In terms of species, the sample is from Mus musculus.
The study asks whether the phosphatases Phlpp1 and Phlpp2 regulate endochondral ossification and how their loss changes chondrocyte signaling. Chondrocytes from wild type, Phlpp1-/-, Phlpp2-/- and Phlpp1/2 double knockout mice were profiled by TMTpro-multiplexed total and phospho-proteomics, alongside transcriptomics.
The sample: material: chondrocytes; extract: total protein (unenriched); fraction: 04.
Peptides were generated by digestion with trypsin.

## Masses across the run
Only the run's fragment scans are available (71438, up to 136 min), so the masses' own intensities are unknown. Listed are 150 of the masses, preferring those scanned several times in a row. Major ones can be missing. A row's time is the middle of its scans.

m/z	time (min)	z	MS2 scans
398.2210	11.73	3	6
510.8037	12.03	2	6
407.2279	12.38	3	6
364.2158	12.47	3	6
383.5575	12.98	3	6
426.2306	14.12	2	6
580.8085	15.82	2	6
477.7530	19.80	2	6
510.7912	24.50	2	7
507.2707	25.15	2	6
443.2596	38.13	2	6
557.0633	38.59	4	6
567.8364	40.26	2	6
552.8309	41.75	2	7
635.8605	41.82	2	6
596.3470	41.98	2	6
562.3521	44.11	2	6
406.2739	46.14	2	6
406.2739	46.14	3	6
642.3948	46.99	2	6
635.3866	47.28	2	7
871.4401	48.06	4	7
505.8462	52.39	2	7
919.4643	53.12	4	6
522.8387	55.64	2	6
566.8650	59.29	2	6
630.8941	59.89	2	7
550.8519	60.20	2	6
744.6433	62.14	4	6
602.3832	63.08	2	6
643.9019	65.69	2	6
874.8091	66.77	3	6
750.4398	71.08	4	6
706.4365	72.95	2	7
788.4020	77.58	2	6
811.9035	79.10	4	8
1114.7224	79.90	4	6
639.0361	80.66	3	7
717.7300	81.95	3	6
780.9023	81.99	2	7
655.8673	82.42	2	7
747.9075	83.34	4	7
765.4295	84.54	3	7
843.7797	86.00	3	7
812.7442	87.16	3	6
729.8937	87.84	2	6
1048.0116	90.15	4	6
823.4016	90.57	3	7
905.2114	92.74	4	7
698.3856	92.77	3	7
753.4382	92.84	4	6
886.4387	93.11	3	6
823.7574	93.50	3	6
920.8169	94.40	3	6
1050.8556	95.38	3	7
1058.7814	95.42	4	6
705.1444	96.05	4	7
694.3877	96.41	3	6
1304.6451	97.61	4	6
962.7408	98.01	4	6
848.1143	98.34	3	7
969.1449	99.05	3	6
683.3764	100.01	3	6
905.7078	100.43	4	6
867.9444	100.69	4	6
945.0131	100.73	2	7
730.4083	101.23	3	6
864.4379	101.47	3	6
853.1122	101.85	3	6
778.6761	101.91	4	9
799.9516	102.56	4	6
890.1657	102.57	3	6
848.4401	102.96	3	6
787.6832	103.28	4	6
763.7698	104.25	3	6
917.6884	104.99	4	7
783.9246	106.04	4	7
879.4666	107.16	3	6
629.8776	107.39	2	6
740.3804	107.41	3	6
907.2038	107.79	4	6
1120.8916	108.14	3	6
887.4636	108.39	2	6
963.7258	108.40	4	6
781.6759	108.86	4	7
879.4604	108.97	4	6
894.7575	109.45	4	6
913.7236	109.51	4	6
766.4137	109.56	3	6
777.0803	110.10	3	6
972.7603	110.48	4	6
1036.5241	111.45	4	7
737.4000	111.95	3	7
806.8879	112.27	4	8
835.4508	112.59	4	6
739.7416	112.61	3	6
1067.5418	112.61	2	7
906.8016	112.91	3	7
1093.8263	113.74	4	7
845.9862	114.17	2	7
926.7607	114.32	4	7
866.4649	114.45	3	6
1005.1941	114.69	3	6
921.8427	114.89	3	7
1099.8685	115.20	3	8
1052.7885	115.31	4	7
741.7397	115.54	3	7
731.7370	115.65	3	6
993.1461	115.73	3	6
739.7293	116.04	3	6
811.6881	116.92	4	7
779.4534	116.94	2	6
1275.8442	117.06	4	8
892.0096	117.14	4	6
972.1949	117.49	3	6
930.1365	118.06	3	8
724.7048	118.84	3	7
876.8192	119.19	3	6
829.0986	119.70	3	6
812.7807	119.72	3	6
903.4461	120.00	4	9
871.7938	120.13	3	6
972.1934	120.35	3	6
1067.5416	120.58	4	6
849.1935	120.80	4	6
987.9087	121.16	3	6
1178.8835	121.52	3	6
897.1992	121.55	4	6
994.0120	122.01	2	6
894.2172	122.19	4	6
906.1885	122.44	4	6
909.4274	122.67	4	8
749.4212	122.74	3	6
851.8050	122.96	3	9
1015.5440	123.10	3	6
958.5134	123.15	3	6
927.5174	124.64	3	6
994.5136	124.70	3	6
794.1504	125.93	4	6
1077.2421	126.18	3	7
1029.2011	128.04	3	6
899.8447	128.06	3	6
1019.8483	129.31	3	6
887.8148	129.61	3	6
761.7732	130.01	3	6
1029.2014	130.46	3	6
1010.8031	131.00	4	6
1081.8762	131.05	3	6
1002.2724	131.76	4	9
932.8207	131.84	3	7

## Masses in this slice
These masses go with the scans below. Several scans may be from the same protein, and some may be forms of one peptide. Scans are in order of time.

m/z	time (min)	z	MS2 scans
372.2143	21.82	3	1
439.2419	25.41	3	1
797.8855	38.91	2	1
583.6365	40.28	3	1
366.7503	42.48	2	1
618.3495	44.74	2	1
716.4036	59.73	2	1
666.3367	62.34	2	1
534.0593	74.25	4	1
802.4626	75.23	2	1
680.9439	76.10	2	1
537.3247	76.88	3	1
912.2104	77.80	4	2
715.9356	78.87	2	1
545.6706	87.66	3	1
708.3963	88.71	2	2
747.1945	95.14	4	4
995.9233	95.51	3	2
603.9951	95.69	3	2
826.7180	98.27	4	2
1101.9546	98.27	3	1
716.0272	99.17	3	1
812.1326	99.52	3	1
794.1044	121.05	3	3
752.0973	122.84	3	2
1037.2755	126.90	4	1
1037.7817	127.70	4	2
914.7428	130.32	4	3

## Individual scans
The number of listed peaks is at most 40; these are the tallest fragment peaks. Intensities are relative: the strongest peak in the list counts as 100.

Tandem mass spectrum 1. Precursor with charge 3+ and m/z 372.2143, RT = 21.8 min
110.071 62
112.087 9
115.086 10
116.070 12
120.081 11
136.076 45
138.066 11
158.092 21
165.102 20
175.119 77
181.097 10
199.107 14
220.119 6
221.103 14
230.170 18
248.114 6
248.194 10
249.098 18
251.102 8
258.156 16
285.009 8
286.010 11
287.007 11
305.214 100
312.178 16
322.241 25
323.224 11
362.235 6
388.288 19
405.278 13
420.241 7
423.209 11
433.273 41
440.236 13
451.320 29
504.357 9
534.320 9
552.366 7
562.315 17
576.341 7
Best candidate: (+304.21)-GEAIQHR
Assignment confidence: 0.70
Also possible: none of these [0.30]
Source protein: Pecanex-like protein 2 (Pcnx2, Q5DU28), if the peptide is right
Ion assignments: 110.071 (Imm-H) | 112.087 (Imm-R-NH3) | 158.092 (y1-NH3) | 175.119 (y1) | 305.214 (tag ion) | 312.178 (y2) | 362.235 (b1) | 423.209 (y3-NH3) | 440.236 (y3) | 534.320 (a3) | 562.315 (b3)

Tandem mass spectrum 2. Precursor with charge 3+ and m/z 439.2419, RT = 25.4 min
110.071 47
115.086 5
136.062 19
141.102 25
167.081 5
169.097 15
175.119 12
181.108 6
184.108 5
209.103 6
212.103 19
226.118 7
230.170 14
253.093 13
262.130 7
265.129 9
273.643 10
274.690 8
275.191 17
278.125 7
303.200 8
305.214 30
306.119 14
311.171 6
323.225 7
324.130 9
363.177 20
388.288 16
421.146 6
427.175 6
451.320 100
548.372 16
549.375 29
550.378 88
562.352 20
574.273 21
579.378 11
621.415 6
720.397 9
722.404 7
Best candidate: M(+15.99)AAHPNVQK(+304.21)
Assignment confidence: 0.40
Also possible: MAAH(+15.99)PNVQK(+304.21) [0.20]; none of these [0.40]
Source protein: Utrophin (Utrn, E9Q6R7), if the peptide is right
Ion assignments (top candidate): 110.071 (Imm-H) | 226.118 (b3-CH4SO) | 305.214 (tag ion) | 311.171 (int. PNV) | 363.177 (b4-CH4SO) | 427.175 (b4) | 451.320 (y1) | 562.352 (y2-NH3) | 574.273 (b6-CH4SO) | 579.378 (y2)

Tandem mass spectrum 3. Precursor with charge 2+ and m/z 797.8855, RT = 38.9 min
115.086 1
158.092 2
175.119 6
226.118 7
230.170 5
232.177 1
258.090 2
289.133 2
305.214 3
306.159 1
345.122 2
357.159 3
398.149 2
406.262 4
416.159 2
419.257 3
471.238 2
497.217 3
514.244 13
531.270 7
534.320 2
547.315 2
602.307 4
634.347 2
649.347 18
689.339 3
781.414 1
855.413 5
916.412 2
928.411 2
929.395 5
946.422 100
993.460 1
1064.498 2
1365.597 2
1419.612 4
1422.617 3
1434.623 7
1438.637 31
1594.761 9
Best candidate: (+304.21)-TQDPC(+57.02)SAPQMR
Assignment confidence: 0.99
Also possible: none close
Source protein: Utrophin (Utrn, E9Q6R7)
Ion assignments: 158.092 (y1-NH3) | 175.119 (y1) | 226.118 (int. PQ) | 258.090 (int. PC(+57.02)) | 289.133 (y2-NH3) | 305.214 (tag ion) | 306.159 (y2) | 345.122 (int. PC(+57.02)S) | 357.159 (int. PQM) | 406.262 (b1) | 416.159 (int. PC(+57.02)SA) | 514.244 (y4-NH3) | 531.270 (y4) | 534.320 (b2) | 602.307 (y5) | 649.347 (b3) | 689.339 (y6) | 928.411 (y8-H2O) | 929.395 (y8-NH3) | 946.422 (y8) | 993.460 (b6) | 1064.498 (b7) | 1594.761 (p)

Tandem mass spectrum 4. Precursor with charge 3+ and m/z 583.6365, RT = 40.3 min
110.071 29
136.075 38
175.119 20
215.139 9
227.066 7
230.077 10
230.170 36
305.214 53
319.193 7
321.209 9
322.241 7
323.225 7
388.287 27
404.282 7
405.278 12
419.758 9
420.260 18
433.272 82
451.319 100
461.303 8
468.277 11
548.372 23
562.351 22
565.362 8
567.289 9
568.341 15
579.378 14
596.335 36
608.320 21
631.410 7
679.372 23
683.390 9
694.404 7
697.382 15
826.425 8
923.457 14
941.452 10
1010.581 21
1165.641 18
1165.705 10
Best candidate: (+304.21)-QYTEDNDQK(+304.21)
Assignment confidence: 0.99
Also possible: none close
Source protein: GATOR2 complex protein MIOS (Mios, Q8VE19)
Ion assignments: 136.075 (Imm-Y) | 230.077 (int. DN) | 305.214 (tag ion) | 405.278 (a1) | 433.272 (b1) | 451.319 (y1) | 562.351 (y2-NH3) | 568.341 (a2) | 579.378 (y2) | 596.335 (b2) | 679.372 (b3-H2O) | 694.404 (y3) | 697.382 (b3) | 826.425 (b4) | 941.452 (b5)

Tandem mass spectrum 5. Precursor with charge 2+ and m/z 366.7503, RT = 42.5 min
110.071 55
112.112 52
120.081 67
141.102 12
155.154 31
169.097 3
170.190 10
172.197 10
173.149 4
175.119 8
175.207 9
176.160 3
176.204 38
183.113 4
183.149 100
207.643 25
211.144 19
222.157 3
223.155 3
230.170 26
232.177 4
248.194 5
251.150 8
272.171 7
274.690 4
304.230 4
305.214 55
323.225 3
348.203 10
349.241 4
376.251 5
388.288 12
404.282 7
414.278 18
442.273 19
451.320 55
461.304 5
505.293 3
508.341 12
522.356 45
Best candidate: no peptide assigned

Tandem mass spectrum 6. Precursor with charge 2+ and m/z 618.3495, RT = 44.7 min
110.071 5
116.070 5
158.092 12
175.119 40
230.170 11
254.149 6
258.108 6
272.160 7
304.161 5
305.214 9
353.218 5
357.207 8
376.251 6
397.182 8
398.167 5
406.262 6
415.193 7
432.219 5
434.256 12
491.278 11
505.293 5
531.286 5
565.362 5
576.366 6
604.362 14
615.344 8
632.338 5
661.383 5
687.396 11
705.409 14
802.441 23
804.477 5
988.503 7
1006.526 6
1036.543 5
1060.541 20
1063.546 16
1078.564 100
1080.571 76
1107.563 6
Best candidate: (+304.21)-EGLTVQER
Assignment confidence: 0.99
Also possible: none close
Source protein: Isoform 2 of Myosin phosphatase Rho-interacting protein (Mprip, P97434-2) (or a close relative)
Ion assignments: 158.092 (y1-NH3) | 175.119 (y1) | 254.149 (int. GLT-H2O) | 272.160 (int. GLT) | 304.161 (y2) | 305.214 (tag ion) | 406.262 (a1) | 415.193 (y3-NH3) | 432.219 (y3) | 434.256 (b1) | 491.278 (b2) | 531.286 (y4) | 576.366 (a3) | 604.362 (b3) | 632.338 (y5) | 687.396 (b4-H2O) | 705.409 (b4) | 802.441 (y7) | 804.477 (b5)

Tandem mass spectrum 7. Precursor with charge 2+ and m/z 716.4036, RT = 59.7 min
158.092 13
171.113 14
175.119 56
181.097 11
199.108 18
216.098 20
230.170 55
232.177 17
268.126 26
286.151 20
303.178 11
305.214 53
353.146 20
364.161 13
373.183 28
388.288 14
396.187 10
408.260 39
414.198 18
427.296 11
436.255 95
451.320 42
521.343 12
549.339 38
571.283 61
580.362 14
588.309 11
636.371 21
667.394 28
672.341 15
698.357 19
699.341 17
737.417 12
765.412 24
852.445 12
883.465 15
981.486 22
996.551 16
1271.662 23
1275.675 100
Best candidate: (+304.21)-MLSESEK(+304.21)
Assignment confidence: 0.99
Also possible: none close
Source protein: Utrophin (Utrn, E9Q6R7)
Ion assignments: 305.214 (tag ion) | 408.260 (a1) | 436.255 (b1) | 451.320 (y1) | 521.343 (a2) | 549.339 (b2) | 580.362 (y2) | 636.371 (b3) | 667.394 (y3) | 737.417 (a4) | 765.412 (b4) | 852.445 (b5) | 883.465 (y5) | 981.486 (b6) | 996.551 (y6)

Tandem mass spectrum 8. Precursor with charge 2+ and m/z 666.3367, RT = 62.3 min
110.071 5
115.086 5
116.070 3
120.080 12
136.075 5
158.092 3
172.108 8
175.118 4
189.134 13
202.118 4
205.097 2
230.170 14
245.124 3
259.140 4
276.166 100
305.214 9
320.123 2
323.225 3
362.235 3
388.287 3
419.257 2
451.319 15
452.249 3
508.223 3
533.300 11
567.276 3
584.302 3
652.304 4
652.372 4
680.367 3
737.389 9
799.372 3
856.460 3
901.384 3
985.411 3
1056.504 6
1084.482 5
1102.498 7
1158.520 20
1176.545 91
Best candidate: (+304.21)-GGNFGFGDSR(+14.02)
Assignment confidence: 0.90
Also possible: none close
Source protein: Heterogeneous nuclear ribonucleoproteins A2/B1 (Hnrnpa2b1, O88569)
Ion assignments: 120.080 (Imm-F) | 172.108 (y1-NH3) | 189.134 (y1) | 205.097 (int. FG) | 259.140 (y2-NH3) | 276.166 (y2) | 305.214 (tag ion) | 320.123 (int. FGD) | 362.235 (b1) | 419.257 (b2) | 533.300 (b3) | 652.304 (y6) | 652.372 (a4) | 680.367 (b4) | 737.389 (b5) | 799.372 (y7) | 1056.504 (b8)

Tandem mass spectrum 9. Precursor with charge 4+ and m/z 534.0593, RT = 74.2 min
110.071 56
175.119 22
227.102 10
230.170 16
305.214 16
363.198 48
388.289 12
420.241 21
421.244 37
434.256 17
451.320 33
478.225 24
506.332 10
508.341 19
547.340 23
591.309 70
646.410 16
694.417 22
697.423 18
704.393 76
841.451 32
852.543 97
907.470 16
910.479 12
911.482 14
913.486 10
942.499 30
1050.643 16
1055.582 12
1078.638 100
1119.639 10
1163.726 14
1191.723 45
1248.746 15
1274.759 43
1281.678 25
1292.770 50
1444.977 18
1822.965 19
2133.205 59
Best candidate: (+304.21)-K(+304.21)DPEITHLIDSTR
Assignment confidence: 0.99
Also possible: none close
Source protein: Carboxypeptidase M (Cpm, Q80V42)
Ion assignments: 110.071 (Imm-H) | 175.119 (y1) | 227.102 (int. PE) | 305.214 (tag ion) | 363.198 (y3) | 478.225 (y4) | 591.309 (y5) | 704.393 (y6) | 841.451 (y7) | 852.543 (b2) | 942.499 (y8) | 1050.643 (a4) | 1055.582 (y9) | 1078.638 (b4) | 1163.726 (a5) | 1191.723 (b5) | 1274.759 (b6-H2O) | 1281.678 (y11) | 1292.770 (b6) | 2133.205 (p)

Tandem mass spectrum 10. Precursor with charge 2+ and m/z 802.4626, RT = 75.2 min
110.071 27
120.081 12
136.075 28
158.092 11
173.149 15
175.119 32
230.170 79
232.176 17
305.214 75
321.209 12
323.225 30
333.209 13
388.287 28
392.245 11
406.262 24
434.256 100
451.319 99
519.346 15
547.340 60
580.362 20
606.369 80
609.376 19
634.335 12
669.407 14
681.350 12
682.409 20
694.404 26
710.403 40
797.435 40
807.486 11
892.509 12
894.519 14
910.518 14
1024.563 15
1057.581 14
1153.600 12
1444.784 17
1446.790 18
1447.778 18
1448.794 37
Best candidate: (+304.21)-ELYSLNEK(+304.21)
Assignment confidence: 0.99
Also possible: none close
Source protein: Mitochondrial calcium uniporter regulator 1 (Mcur1, Q9CXD6)
Ion assignments: 136.075 (Imm-Y) | 305.214 (tag ion) | 406.262 (a1) | 434.256 (b1) | 451.319 (y1) | 519.346 (a2) | 547.340 (b2) | 580.362 (y2) | 682.409 (a3) | 694.404 (y3) | 710.403 (b3) | 797.435 (b4) | 807.486 (y4) | 892.509 (b5-H2O) | 894.519 (y5) | 910.518 (b5) | 1024.563 (b6) | 1057.581 (y6) | 1153.600 (b7)

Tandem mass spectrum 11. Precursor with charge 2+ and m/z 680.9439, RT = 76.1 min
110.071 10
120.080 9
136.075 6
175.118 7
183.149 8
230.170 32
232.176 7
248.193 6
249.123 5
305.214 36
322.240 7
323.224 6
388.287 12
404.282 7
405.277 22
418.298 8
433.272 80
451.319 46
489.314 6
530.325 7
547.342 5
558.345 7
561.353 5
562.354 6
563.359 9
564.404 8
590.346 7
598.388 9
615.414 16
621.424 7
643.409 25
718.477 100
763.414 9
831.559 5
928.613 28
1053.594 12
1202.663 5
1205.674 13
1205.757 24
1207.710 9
Best candidate: (+304.21)-QPLPGLK(+304.21)
Assignment confidence: 0.99
Also possible: none close
Source protein: Utrophin (Utrn, E9Q6R7)
Ion assignments: 305.214 (tag ion) | 405.277 (a1) | 433.272 (b1) | 451.319 (y1) | 530.325 (b2) | 564.404 (y2) | 615.414 (a3) | 621.424 (y3) | 643.409 (b3) | 718.477 (y4) | 831.559 (y5) | 928.613 (y6)

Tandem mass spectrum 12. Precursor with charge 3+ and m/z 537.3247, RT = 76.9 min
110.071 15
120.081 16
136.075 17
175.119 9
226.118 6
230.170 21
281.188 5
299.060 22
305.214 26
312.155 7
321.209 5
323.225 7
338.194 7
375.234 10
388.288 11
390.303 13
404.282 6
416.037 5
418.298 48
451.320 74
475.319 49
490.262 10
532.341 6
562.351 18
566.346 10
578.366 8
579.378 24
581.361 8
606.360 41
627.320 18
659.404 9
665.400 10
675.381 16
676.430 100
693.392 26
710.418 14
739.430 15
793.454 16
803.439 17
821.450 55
Best candidate: (+304.21)-LGMSQIPQK(+304.21)
Assignment confidence: 0.99
Also possible: none close
Source protein: Utrophin (Utrn, E9Q6R7)
Ion assignments: 226.118 (int. PQ) | 305.214 (tag ion) | 390.303 (a1) | 418.298 (b1) | 451.320 (y1) | 475.319 (b2) | 562.351 (y2-NH3) | 578.366 (a3) | 579.378 (y2) | 606.360 (b3) | 659.404 (y3-NH3) | 665.400 (a4) | 675.381 (b4-H2O) | 676.430 (y3) | 693.392 (b4) | 793.454 (a5) | 803.439 (b5-H2O) | 821.450 (b5)

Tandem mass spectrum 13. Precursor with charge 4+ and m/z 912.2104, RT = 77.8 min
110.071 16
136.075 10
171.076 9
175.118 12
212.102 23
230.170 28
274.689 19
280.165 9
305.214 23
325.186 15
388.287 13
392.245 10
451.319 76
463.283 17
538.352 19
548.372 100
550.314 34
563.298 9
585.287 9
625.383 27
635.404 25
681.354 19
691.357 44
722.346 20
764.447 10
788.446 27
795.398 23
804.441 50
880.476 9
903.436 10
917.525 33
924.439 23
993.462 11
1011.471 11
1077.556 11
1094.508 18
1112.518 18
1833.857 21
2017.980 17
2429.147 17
Best candidate: (+304.21)-SASMNESTPTGITDHIAQGPEPNLEESPK(+304.21)
Assignment confidence: 0.99
Also possible: none close
Source protein: OCIA domain-containing protein 1 (Ociad1, Q9CRD0)
Ion assignments: 110.071 (Imm-H) | 212.102 (int. PN) | 274.689 (y2++) | 305.214 (tag ion) | 325.186 (int. PNL) | 392.245 (b1) | 451.319 (y1) | 463.283 (b2) | 548.372 (y2) | 550.314 (b3) | 585.287 (int. PTGITD) | 635.404 (y3) | 681.354 (b4) | 764.447 (y4) | 795.398 (b5) | 924.439 (b6) | 993.462 (b7-H2O) | 1011.471 (b7) | 1094.508 (b8-H2O) | 1112.518 (b8) | 1833.857 (b15) | 2017.980 (b17) | 2429.147 (b21)

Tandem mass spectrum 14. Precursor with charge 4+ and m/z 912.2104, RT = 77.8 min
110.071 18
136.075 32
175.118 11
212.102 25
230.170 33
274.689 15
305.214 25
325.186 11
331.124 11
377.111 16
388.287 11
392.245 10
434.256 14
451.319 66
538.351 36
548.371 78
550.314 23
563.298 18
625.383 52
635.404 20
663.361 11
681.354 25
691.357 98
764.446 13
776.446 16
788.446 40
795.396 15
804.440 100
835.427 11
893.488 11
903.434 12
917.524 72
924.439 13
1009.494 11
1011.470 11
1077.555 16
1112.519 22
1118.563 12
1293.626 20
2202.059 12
The same precursor as scan 13 and at about the same time. The peaks in common include scan 13's b6, b7, b8, y1, y2, y2++, y3 and y4.
Best candidate: (+304.21)-SASMNESTPTGITDHIAQGPEPNLEESPK(+304.21)
Assignment confidence: 0.90
Also possible: none close
Source protein: OCIA domain-containing protein 1 (Ociad1, Q9CRD0)
Ion assignments: 110.071 (Imm-H) | 274.689 (y2++) | 305.214 (tag ion) | 325.186 (int. PNL) | 331.124 (int. NES) | 392.245 (b1) | 451.319 (y1) | 548.371 (y2) | 550.314 (b3) | 635.404 (y3) | 681.354 (b4) | 764.446 (y4) | 795.396 (b5) | 893.488 (y5) | 924.439 (b6) | 1009.494 (b17++) | 1011.470 (b7) | 1112.519 (b8)

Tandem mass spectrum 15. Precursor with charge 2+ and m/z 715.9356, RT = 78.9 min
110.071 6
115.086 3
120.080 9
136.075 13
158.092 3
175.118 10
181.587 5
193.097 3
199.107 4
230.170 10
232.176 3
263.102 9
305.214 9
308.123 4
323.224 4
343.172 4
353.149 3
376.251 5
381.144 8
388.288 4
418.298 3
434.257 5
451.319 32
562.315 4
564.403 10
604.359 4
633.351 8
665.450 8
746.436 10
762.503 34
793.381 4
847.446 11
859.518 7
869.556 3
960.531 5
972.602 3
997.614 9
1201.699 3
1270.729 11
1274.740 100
Best candidate: (+304.21)-EQAIILVNAR
Assignment confidence: 0.99
Also possible: none close
Source protein: Utrophin (Utrn, E9Q6R7)
Ion assignments: 158.092 (y1-NH3) | 175.118 (y1) | 305.214 (tag ion) | 343.172 (y3-NH3) | 434.257 (b1) | 562.315 (b2) | 633.351 (b3) | 746.436 (b4) | 859.518 (b5) | 869.556 (y8) | 972.602 (b6) | 997.614 (y9)

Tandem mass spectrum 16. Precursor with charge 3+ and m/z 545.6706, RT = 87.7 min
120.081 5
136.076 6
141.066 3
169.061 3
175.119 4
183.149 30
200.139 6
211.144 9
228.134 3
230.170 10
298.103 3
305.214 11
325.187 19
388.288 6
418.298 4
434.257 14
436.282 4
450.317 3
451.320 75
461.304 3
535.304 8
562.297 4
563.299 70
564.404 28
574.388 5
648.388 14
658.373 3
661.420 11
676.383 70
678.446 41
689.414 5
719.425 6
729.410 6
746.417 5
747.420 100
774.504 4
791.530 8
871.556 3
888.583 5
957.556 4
Best candidate: (+304.21)-EEIAPINLK(+304.21)
Assignment confidence: 0.99
Also possible: none close
Source protein: Utrophin (Utrn, E9Q6R7)
Ion assignments: 183.149 (int. PI-CO) | 200.139 (int. IN-CO) | 211.144 (int. PI) | 228.134 (int. IN) | 305.214 (tag ion) | 325.187 (int. PIN) | 434.257 (b1) | 436.282 (y5-NH3++) | 451.320 (y1) | 535.304 (a2) | 563.299 (b2) | 564.404 (y2) | 648.388 (a3) | 658.373 (b3-H2O) | 661.420 (y3-NH3) | 676.383 (b3) | 678.446 (y3) | 719.425 (a4) | 729.410 (b4-H2O) | 747.420 (b4) | 774.504 (y4-NH3) | 791.530 (y4) | 871.556 (y5-NH3) | 888.583 (y5) | 957.556 (b6)

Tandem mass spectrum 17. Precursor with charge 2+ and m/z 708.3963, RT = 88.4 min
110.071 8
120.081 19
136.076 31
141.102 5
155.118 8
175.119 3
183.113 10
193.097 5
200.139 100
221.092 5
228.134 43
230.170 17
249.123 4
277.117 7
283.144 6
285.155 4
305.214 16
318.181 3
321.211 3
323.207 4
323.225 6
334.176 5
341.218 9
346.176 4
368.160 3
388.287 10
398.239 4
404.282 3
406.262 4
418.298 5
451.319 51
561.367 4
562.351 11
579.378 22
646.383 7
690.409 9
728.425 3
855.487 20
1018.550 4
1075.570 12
Best candidate: NIIGYFEQK(+304.21)
Assignment confidence: 0.99
Also possible: none close
Source protein: Endoplasmic reticulum resident protein 44 (Erp44, Q9D1Q6)
Ion assignments: 120.081 (Imm-F) | 136.076 (Imm-Y) | 193.097 (int. GY-CO) | 200.139 (a2) | 221.092 (int. GY) | 228.134 (b2) | 249.123 (int. FE-CO) | 277.117 (int. FE) | 305.214 (tag ion) | 323.207 (b3-H2O) | 334.176 (int. IGY) | 341.218 (b3) | 368.160 (int. GYF) | 398.239 (b4) | 451.319 (y1) | 561.367 (y2-H2O) | 562.351 (y2-NH3) | 579.378 (y2) | 690.409 (y3-H2O) | 855.487 (y4) | 1018.550 (y5) | 1075.570 (y6)

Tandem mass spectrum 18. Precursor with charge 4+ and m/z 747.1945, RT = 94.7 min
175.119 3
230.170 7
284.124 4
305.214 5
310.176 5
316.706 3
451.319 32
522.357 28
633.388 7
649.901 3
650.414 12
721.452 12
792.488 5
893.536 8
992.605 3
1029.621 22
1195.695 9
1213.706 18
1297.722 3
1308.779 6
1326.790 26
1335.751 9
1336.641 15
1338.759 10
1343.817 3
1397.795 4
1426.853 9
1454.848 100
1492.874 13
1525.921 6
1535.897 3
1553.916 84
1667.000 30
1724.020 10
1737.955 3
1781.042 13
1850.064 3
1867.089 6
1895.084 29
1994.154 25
Best candidate: (+304.21)-EK(+304.21)YPSLQVIGGNVVTAAQAK(+304.21)
Assignment confidence: 0.99
Also possible: none close
Source protein: Inosine-5'-monophosphate dehydrogenase 2 (Impdh2, P24547)
Ion assignments: 305.214 (tag ion) | 451.319 (y1) | 522.357 (y2) | 633.388 (y3-NH3) | 650.414 (y3) | 721.452 (y4) | 792.488 (y5) | 893.536 (y6) | 992.605 (y7) | 1029.621 (b3) | 1195.695 (b5-H2O) | 1213.706 (b5) | 1308.779 (b6-H2O) | 1326.790 (b6) | 1426.853 (a7) | 1454.848 (b7) | 1525.921 (a8) | 1535.897 (b8-H2O) | 1553.916 (b8) | 1667.000 (b9) | 1724.020 (b10) | 1781.042 (b11) | 1867.089 (a12) | 1895.084 (b12) | 1994.154 (b13)

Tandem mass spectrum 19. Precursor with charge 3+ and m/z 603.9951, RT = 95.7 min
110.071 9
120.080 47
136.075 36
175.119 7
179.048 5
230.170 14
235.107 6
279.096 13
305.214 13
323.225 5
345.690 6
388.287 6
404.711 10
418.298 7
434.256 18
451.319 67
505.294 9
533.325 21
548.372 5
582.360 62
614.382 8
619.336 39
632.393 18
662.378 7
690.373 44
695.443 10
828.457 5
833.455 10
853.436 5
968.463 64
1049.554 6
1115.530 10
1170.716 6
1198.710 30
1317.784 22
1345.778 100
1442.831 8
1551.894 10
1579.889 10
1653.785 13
Best candidate: (+304.21)-EANAYDFIMK(+304.21)
Assignment confidence: 0.99
Also possible: none close
Source protein: ATP-dependent translocase ABCB1 (Abcb1b, P06795) (or a close relative)
Ion assignments: 120.080 (Imm-F) | 136.075 (Imm-Y) | 235.107 (int. AY) | 279.096 (int. YD) | 305.214 (tag ion) | 434.256 (b1) | 451.319 (y1) | 505.294 (b2) | 582.360 (y2) | 619.336 (b3) | 662.378 (a4) | 690.373 (b4) | 695.443 (y3) | 853.436 (b5) | 968.463 (b6) | 1115.530 (b7)

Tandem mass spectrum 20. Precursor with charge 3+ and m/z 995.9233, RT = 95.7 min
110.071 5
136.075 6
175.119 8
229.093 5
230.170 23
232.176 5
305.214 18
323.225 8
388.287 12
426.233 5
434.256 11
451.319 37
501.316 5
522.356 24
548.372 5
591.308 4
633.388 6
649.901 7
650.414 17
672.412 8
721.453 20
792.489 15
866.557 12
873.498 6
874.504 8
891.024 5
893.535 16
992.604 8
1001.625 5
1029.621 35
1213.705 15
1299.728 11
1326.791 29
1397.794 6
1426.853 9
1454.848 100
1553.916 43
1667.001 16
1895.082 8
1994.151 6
Same neutral mass as scan 18, in a different charge state. Recurring here: that scan's b13, y1, y2, y3, y4, y5, y6 and y7.
Best candidate: (+304.21)-EK(+304.21)YPSLQVIGGNVVTAAQAK(+304.21)
Assignment confidence: 0.99
Also possible: none close
Source protein: Inosine-5'-monophosphate dehydrogenase 2 (Impdh2, P24547)
Ion assignments: 136.075 (Imm-Y) | 229.093 (int. GGN) | 305.214 (tag ion) | 426.233 (int. PSLQ) | 434.256 (b1) | 451.319 (y1) | 522.356 (y2) | 633.388 (y3-NH3) | 650.414 (y3) | 721.453 (y4) | 792.489 (y5) | 866.557 (b2) | 891.024 (b11++) | 893.535 (y6) | 992.604 (y7) | 1001.625 (a3) | 1029.621 (b3) | 1213.705 (b5) | 1326.791 (b6) | 1426.853 (a7) | 1454.848 (b7) | 1553.916 (b8) | 1667.001 (b9) | 1895.082 (b12) | 1994.151 (b13)

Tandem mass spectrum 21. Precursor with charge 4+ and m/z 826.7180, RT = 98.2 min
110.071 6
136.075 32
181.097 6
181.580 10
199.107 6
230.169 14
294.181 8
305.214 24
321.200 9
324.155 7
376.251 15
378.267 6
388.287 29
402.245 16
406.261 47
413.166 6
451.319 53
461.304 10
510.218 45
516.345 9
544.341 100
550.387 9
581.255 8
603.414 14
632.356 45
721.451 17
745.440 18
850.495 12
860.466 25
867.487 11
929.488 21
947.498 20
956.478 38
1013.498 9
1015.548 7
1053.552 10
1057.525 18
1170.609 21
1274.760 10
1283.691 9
Best candidate: (+304.21)-TPEIDSYSTEGLK(+304.21)PTLLEGNVK(+304.21)
Assignment confidence: 0.90
Also possible: none close
Source protein: ATP-dependent translocase ABCB1 (Abcb1b, P06795)
Ion assignments: 136.075 (Imm-Y) | 181.097 (int. PT-H2O) | 199.107 (int. PT) | 305.214 (tag ion) | 378.267 (a1) | 406.261 (b1) | 451.319 (y1) | 550.387 (y2) | 603.414 (int. GLK(+304.21)) | 632.356 (b3) | 721.451 (y4) | 745.440 (b4) | 850.495 (y5) | 860.466 (b5) | 929.488 (b6-H2O) | 947.498 (b6) | 1015.548 (b13++) | 1274.760 (y9) | 1283.691 (b18-NH3++)

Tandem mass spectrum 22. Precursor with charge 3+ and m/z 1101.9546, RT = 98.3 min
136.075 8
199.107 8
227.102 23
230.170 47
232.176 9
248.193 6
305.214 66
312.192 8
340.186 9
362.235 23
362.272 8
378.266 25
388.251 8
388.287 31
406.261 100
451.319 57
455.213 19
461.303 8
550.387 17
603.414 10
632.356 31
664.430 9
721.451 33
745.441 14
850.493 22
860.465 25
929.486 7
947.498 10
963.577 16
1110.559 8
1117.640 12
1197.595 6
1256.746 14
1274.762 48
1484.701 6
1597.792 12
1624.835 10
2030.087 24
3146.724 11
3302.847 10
Same neutral mass as scan 21, in a different charge state and at about the same time. The peaks in common include scan 21's b4, b5, b6, y1, y2, y4, y5 and y9.
Best candidate: (+304.21)-TPEIDSYSTEGLK(+304.21)PTLLEGNVK(+304.21)
Assignment confidence: 0.99
Also possible: none close
Source protein: ATP-dependent translocase ABCB1 (Abcb1b, P06795)
Ion assignments: 136.075 (Imm-Y) | 199.107 (int. PT) | 227.102 (int. PE) | 305.214 (tag ion) | 312.192 (int. PTL) | 340.186 (int. PEI) | 378.266 (a1) | 406.261 (b1) | 451.319 (y1) | 455.213 (int. PEID) | 550.387 (y2) | 603.414 (int. GLK(+304.21)) | 632.356 (b3) | 664.430 (y3) | 721.451 (y4) | 745.441 (b4) | 850.493 (y5) | 860.465 (b5) | 929.486 (b6-H2O) | 947.498 (b6) | 963.577 (y6) | 1110.559 (b7) | 1197.595 (b8) | 1256.746 (y9-H2O) | 1274.762 (y9) | 1484.701 (b11) | 1597.792 (b12) | 2030.087 (b13)

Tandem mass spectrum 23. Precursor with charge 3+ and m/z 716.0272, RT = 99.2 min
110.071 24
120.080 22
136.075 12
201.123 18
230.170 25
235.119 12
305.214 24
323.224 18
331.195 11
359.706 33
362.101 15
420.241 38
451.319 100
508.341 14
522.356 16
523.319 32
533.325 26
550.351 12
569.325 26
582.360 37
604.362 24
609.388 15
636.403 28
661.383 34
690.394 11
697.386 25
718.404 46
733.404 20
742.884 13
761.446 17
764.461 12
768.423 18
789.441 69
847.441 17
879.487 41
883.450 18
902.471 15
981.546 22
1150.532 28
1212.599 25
Best candidate: (+304.21)-DLQGAMDDLDADMK(+304.21)
Assignment confidence: 0.99
Also possible: none close
Source protein: Utrophin (Utrn, E9Q6R7)
Ion assignments: 305.214 (tag ion) | 362.101 (int. MDD) | 420.241 (b1) | 451.319 (y1) | 533.325 (b2) | 582.360 (y2) | 661.383 (b3) | 697.386 (y3) | 718.404 (b4) | 761.446 (a5) | 768.423 (y4) | 789.441 (b5) | 883.450 (y5) | 902.471 (b6-H2O) | 1150.532 (b8)

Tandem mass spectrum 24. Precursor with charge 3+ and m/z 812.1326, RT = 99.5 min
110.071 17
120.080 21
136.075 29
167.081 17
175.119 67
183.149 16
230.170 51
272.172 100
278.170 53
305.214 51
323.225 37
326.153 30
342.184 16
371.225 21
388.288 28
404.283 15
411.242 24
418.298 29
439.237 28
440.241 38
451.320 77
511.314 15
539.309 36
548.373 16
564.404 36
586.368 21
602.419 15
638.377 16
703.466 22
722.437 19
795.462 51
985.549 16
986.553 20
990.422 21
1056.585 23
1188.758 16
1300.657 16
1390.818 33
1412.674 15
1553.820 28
Best candidate: (+304.21)-SGK(+304.21)PPISDMFSDLK(+304.21)
Assignment confidence: 0.90
Also possible: none close
Source protein: Utrophin (Utrn, E9Q6R7)
Ion assignments: 120.080 (Imm-F) | 305.214 (tag ion) | 451.320 (y1) | 564.404 (y2) | 586.368 (b6-NH3++) | 1188.758 (b6) | 1390.818 (b8) | 1553.820 (y11)

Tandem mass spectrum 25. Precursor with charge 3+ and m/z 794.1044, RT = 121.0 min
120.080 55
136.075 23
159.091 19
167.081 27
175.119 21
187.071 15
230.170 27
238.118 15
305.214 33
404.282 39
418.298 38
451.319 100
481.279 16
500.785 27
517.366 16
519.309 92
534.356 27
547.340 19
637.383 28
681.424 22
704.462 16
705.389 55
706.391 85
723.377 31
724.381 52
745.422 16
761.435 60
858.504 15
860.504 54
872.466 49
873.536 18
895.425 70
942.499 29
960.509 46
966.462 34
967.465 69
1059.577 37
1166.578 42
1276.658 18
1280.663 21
Best candidate: (+304.21)-VLEDVTGEEFVLFM(+15.99)K(+304.21)
Assignment confidence: 0.99
Also possible: none close
Source protein: Apoptosis inhibitor 5 (Api5, O35841)
Ion assignments: 120.080 (Imm-F) | 305.214 (tag ion) | 404.282 (b1) | 451.319 (y1) | 517.366 (b2) | 534.356 (y2-CH4SO) | 681.424 (y3-CH4SO) | 745.422 (y3) | 761.435 (b4) | 858.504 (y4) | 860.504 (b5) | 1276.658 (b9)

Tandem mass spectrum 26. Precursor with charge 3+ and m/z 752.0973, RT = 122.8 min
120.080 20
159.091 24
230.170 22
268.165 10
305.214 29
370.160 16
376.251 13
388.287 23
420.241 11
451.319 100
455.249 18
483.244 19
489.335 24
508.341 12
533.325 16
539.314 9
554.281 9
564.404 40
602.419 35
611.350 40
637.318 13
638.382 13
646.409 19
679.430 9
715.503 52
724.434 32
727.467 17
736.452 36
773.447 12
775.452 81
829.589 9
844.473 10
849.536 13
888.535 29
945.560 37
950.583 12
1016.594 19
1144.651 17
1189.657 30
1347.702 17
Best candidate: (+304.21)-DILEIGAQWSILC(+57.02)K(+304.21)
Assignment confidence: 0.99
Also possible: none close
Source protein: 26S proteasome non-ATPase regulatory subunit 8 (Psmd8, Q9CX56)
Ion assignments: 159.091 (Imm-W) | 305.214 (tag ion) | 420.241 (b1) | 451.319 (y1) | 533.325 (b2) | 611.350 (y2) | 646.409 (b3) | 724.434 (y3) | 775.452 (b4) | 888.535 (b5) | 945.560 (b6) | 1016.594 (b7) | 1144.651 (b8)

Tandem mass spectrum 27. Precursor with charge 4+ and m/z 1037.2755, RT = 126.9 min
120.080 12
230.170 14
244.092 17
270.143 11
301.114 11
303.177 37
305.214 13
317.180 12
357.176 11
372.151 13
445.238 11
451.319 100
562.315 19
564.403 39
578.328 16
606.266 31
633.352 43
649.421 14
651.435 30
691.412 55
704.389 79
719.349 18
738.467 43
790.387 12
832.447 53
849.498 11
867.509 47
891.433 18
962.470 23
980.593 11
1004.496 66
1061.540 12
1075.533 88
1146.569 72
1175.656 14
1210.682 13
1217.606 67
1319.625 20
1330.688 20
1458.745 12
Best candidate: (+304.21)-EQAAQGDAAALQSQLDQC(+57.02)ATFANEIETIESSLK(+304.21)
Assignment confidence: 0.99
Also possible: none close
Source protein: Utrophin (Utrn, E9Q6R7)
Ion assignments: 120.080 (Imm-F) | 244.092 (int. DQ) | 301.114 (int. QGD) | 305.214 (tag ion) | 357.176 (int. QLD) | 372.151 (int. AQGD) | 451.319 (y1) | 562.315 (b2) | 564.403 (y2) | 633.352 (b3) | 651.435 (y3) | 704.389 (b4) | 738.467 (y4) | 832.447 (b5) | 849.498 (y5-H2O) | 867.509 (y5) | 980.593 (y6) | 1004.496 (b7) | 1075.533 (b8) | 1146.569 (b9) | 1210.682 (y8) | 1217.606 (b10) | 1330.688 (b11) | 1458.745 (b12)
Probably mixed in: (+304.21)-AMALPSSGEGLAFFTFPNIDSPTK(+304.21) (3+), giving 578.328 (b3) | 649.421 (y3) | 691.412 (b4) | 1175.656 (y8)

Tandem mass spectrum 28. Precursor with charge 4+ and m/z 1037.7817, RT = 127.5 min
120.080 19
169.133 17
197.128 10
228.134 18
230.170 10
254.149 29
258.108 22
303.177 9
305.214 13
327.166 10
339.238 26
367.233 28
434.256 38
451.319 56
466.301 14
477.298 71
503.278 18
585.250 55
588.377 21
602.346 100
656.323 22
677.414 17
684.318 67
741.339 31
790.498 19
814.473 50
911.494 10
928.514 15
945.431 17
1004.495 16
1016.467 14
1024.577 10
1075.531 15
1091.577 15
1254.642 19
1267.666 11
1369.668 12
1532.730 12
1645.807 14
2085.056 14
Best candidate: (+304.21)-EQAAQGDAAALQSQLDQC(+57.02)ATFANEIETIESSLK(+304.21) isolated at M+2
Assignment confidence: 0.55
Also possible: none of these [0.45]
Source protein: Utrophin (Utrn, E9Q6R7), if the peptide is right
Ion assignments: 120.080 (Imm-F) | 305.214 (tag ion) | 434.256 (b1) | 451.319 (y1) | 1004.495 (b7) | 1075.531 (b8)

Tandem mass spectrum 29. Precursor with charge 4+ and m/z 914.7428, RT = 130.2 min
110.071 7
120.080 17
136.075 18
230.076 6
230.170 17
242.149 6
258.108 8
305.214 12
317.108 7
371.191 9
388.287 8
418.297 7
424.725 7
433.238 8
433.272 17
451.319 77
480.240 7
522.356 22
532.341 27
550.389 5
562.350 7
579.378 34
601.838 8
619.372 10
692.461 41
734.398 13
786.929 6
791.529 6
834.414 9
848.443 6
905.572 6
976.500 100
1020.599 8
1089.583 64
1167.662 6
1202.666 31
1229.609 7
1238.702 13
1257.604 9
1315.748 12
Best candidate: (+304.21)-QVSDNQLLLQELGSGDGVIM(+15.99)AFDNVLQK(+304.21)
Assignment confidence: 0.99
Also possible: none close
Source protein: Utrophin (Utrn, E9Q6R7)
Ion assignments: 120.080 (Imm-F) | 230.076 (int. DN) | 242.149 (int. QL) | 258.108 (int. QE) | 305.214 (tag ion) | 317.108 (int. SDN) | 371.191 (int. LQE) | 433.272 (b1) | 451.319 (y1) | 532.341 (b2) | 562.350 (y2-NH3) | 579.378 (y2) | 619.372 (b3) | 692.461 (y3) | 734.398 (b4) | 791.529 (y4) | 848.443 (b5) | 905.572 (y5) | 976.500 (b6) | 1020.599 (y6) | 1089.583 (b7) | 1167.662 (y7) | 1202.666 (b8) | 1238.702 (y8) | 1315.748 (b9)

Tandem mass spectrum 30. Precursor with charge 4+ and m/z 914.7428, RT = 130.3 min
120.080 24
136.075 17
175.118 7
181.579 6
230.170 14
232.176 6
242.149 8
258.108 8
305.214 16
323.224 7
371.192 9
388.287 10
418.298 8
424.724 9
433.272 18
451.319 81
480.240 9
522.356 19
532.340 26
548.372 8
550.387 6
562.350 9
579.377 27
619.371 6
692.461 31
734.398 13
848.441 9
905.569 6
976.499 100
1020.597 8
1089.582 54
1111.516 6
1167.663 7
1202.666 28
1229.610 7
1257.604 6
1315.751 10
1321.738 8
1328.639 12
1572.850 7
The same precursor as scan 29 and at about the same time. Recurring here: that scan's b8, b9, y1, y2, y3, y5, y6 and y7.
Best candidate: (+304.21)-QVSDNQLLLQELGSGDGVIM(+15.99)AFDNVLQK(+304.21)
Assignment confidence: 0.99
Also possible: none close
Source protein: Utrophin (Utrn, E9Q6R7)
Ion assignments: 120.080 (Imm-F) | 242.149 (int. QL) | 258.108 (int. QE) | 305.214 (tag ion) | 371.192 (int. LQE) | 433.272 (b1) | 451.319 (y1) | 532.340 (b2) | 562.350 (y2-NH3) | 579.377 (y2) | 619.371 (b3) | 692.461 (y3) | 734.398 (b4) | 848.441 (b5) | 905.569 (y5) | 976.499 (b6) | 1020.597 (y6) | 1089.582 (b7) | 1167.663 (y7) | 1202.666 (b8) | 1315.751 (b9) | 1321.738 (y9-CH4SO) | 1572.850 (b11)

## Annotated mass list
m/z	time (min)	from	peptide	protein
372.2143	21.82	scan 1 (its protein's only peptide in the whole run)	(+304.21)-GEAIQHR (uncertain)	Pcnx2, if the peptide is right (rests on one peptide)
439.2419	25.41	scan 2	M(+15.99)AAHPNVQK(+304.21) (only a guess)	Utrn, if the peptide is right
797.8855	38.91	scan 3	(+304.21)-TQDPC(+57.02)SAPQMR	Utrn
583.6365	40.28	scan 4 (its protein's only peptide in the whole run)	(+304.21)-QYTEDNDQK(+304.21)	Mios (rests on one peptide)
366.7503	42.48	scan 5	unknown	-
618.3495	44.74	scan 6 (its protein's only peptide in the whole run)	(+304.21)-EGLTVQER	Mprip (or a close relative) (rests on one peptide)
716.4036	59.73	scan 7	(+304.21)-MLSESEK(+304.21)	Utrn
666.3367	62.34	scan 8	(+304.21)-GGNFGFGDSR(+14.02)	Hnrnpa2b1
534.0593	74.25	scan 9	(+304.21)-K(+304.21)DPEITHLIDSTR	Cpm
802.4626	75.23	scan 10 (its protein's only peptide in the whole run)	(+304.21)-ELYSLNEK(+304.21)	Mcur1 (rests on one peptide)
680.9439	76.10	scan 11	(+304.21)-QPLPGLK(+304.21)	Utrn
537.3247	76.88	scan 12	(+304.21)-LGMSQIPQK(+304.21)	Utrn
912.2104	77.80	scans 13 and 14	(+304.21)-SASMNESTPTGITDHIAQGPEPNLEESPK(+304.21)	Ociad1
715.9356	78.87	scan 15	(+304.21)-EQAIILVNAR	Utrn
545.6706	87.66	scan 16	(+304.21)-EEIAPINLK(+304.21)	Utrn
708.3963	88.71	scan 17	NIIGYFEQK(+304.21)	Erp44
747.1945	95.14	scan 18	(+304.21)-EK(+304.21)YPSLQVIGGNVVTAAQAK(+304.21)	Impdh2
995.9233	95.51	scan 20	(+304.21)-EK(+304.21)YPSLQVIGGNVVTAAQAK(+304.21)	Impdh2
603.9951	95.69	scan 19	(+304.21)-EANAYDFIMK(+304.21)	Abcb1b (or a close relative)
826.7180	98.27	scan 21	(+304.21)-TPEIDSYSTEGLK(+304.21)PTLLEGNVK(+304.21)	Abcb1b
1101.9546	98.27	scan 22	(+304.21)-TPEIDSYSTEGLK(+304.21)PTLLEGNVK(+304.21)	Abcb1b
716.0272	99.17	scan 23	(+304.21)-DLQGAMDDLDADMK(+304.21)	Utrn
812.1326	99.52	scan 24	(+304.21)-SGK(+304.21)PPISDMFSDLK(+304.21)	Utrn
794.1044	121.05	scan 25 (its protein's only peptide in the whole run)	(+304.21)-VLEDVTGEEFVLFM(+15.99)K(+304.21)	Api5 (rests on one peptide)
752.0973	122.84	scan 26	(+304.21)-DILEIGAQWSILC(+57.02)K(+304.21)	Psmd8
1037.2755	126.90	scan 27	(+304.21)-EQAAQGDAAALQSQLDQC(+57.02)ATFANEIETIESSLK(+304.21)	Utrn
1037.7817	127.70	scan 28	(+304.21)-EQAAQGDAAALQSQLDQC(+57.02)ATFANEIETIESSLK(+304.21) isolated at M+2 (uncertain)	Utrn, if the peptide is right
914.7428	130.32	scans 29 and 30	(+304.21)-QVSDNQLLLQELGSGDGVIM(+15.99)AFDNVLQK(+304.21)	Utrn

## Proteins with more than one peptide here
- Scans 3, 7, 11, 12, 15, 16, 23, 24, 27, 29 and 30: 10 peptides of Utrophin (Utrn, E9Q6R7). These scans cover residues 48-61, 642-650, 832-838, 922-928, 1042-1074, 1709-1718, 2186-2196, 2371-2398, 2693-2706 and 2738-2746 of its 3430 residues. Scans 2 and 28 may belong here too.
- Scans 19, 21 and 22: 2 peptides of ATP-dependent translocase ABCB1 (Abcb1b, P06795). These scans cover residues 505-514 and 1013-1034 of its 1276 residues. 1 of the peptides could also come from a close relative.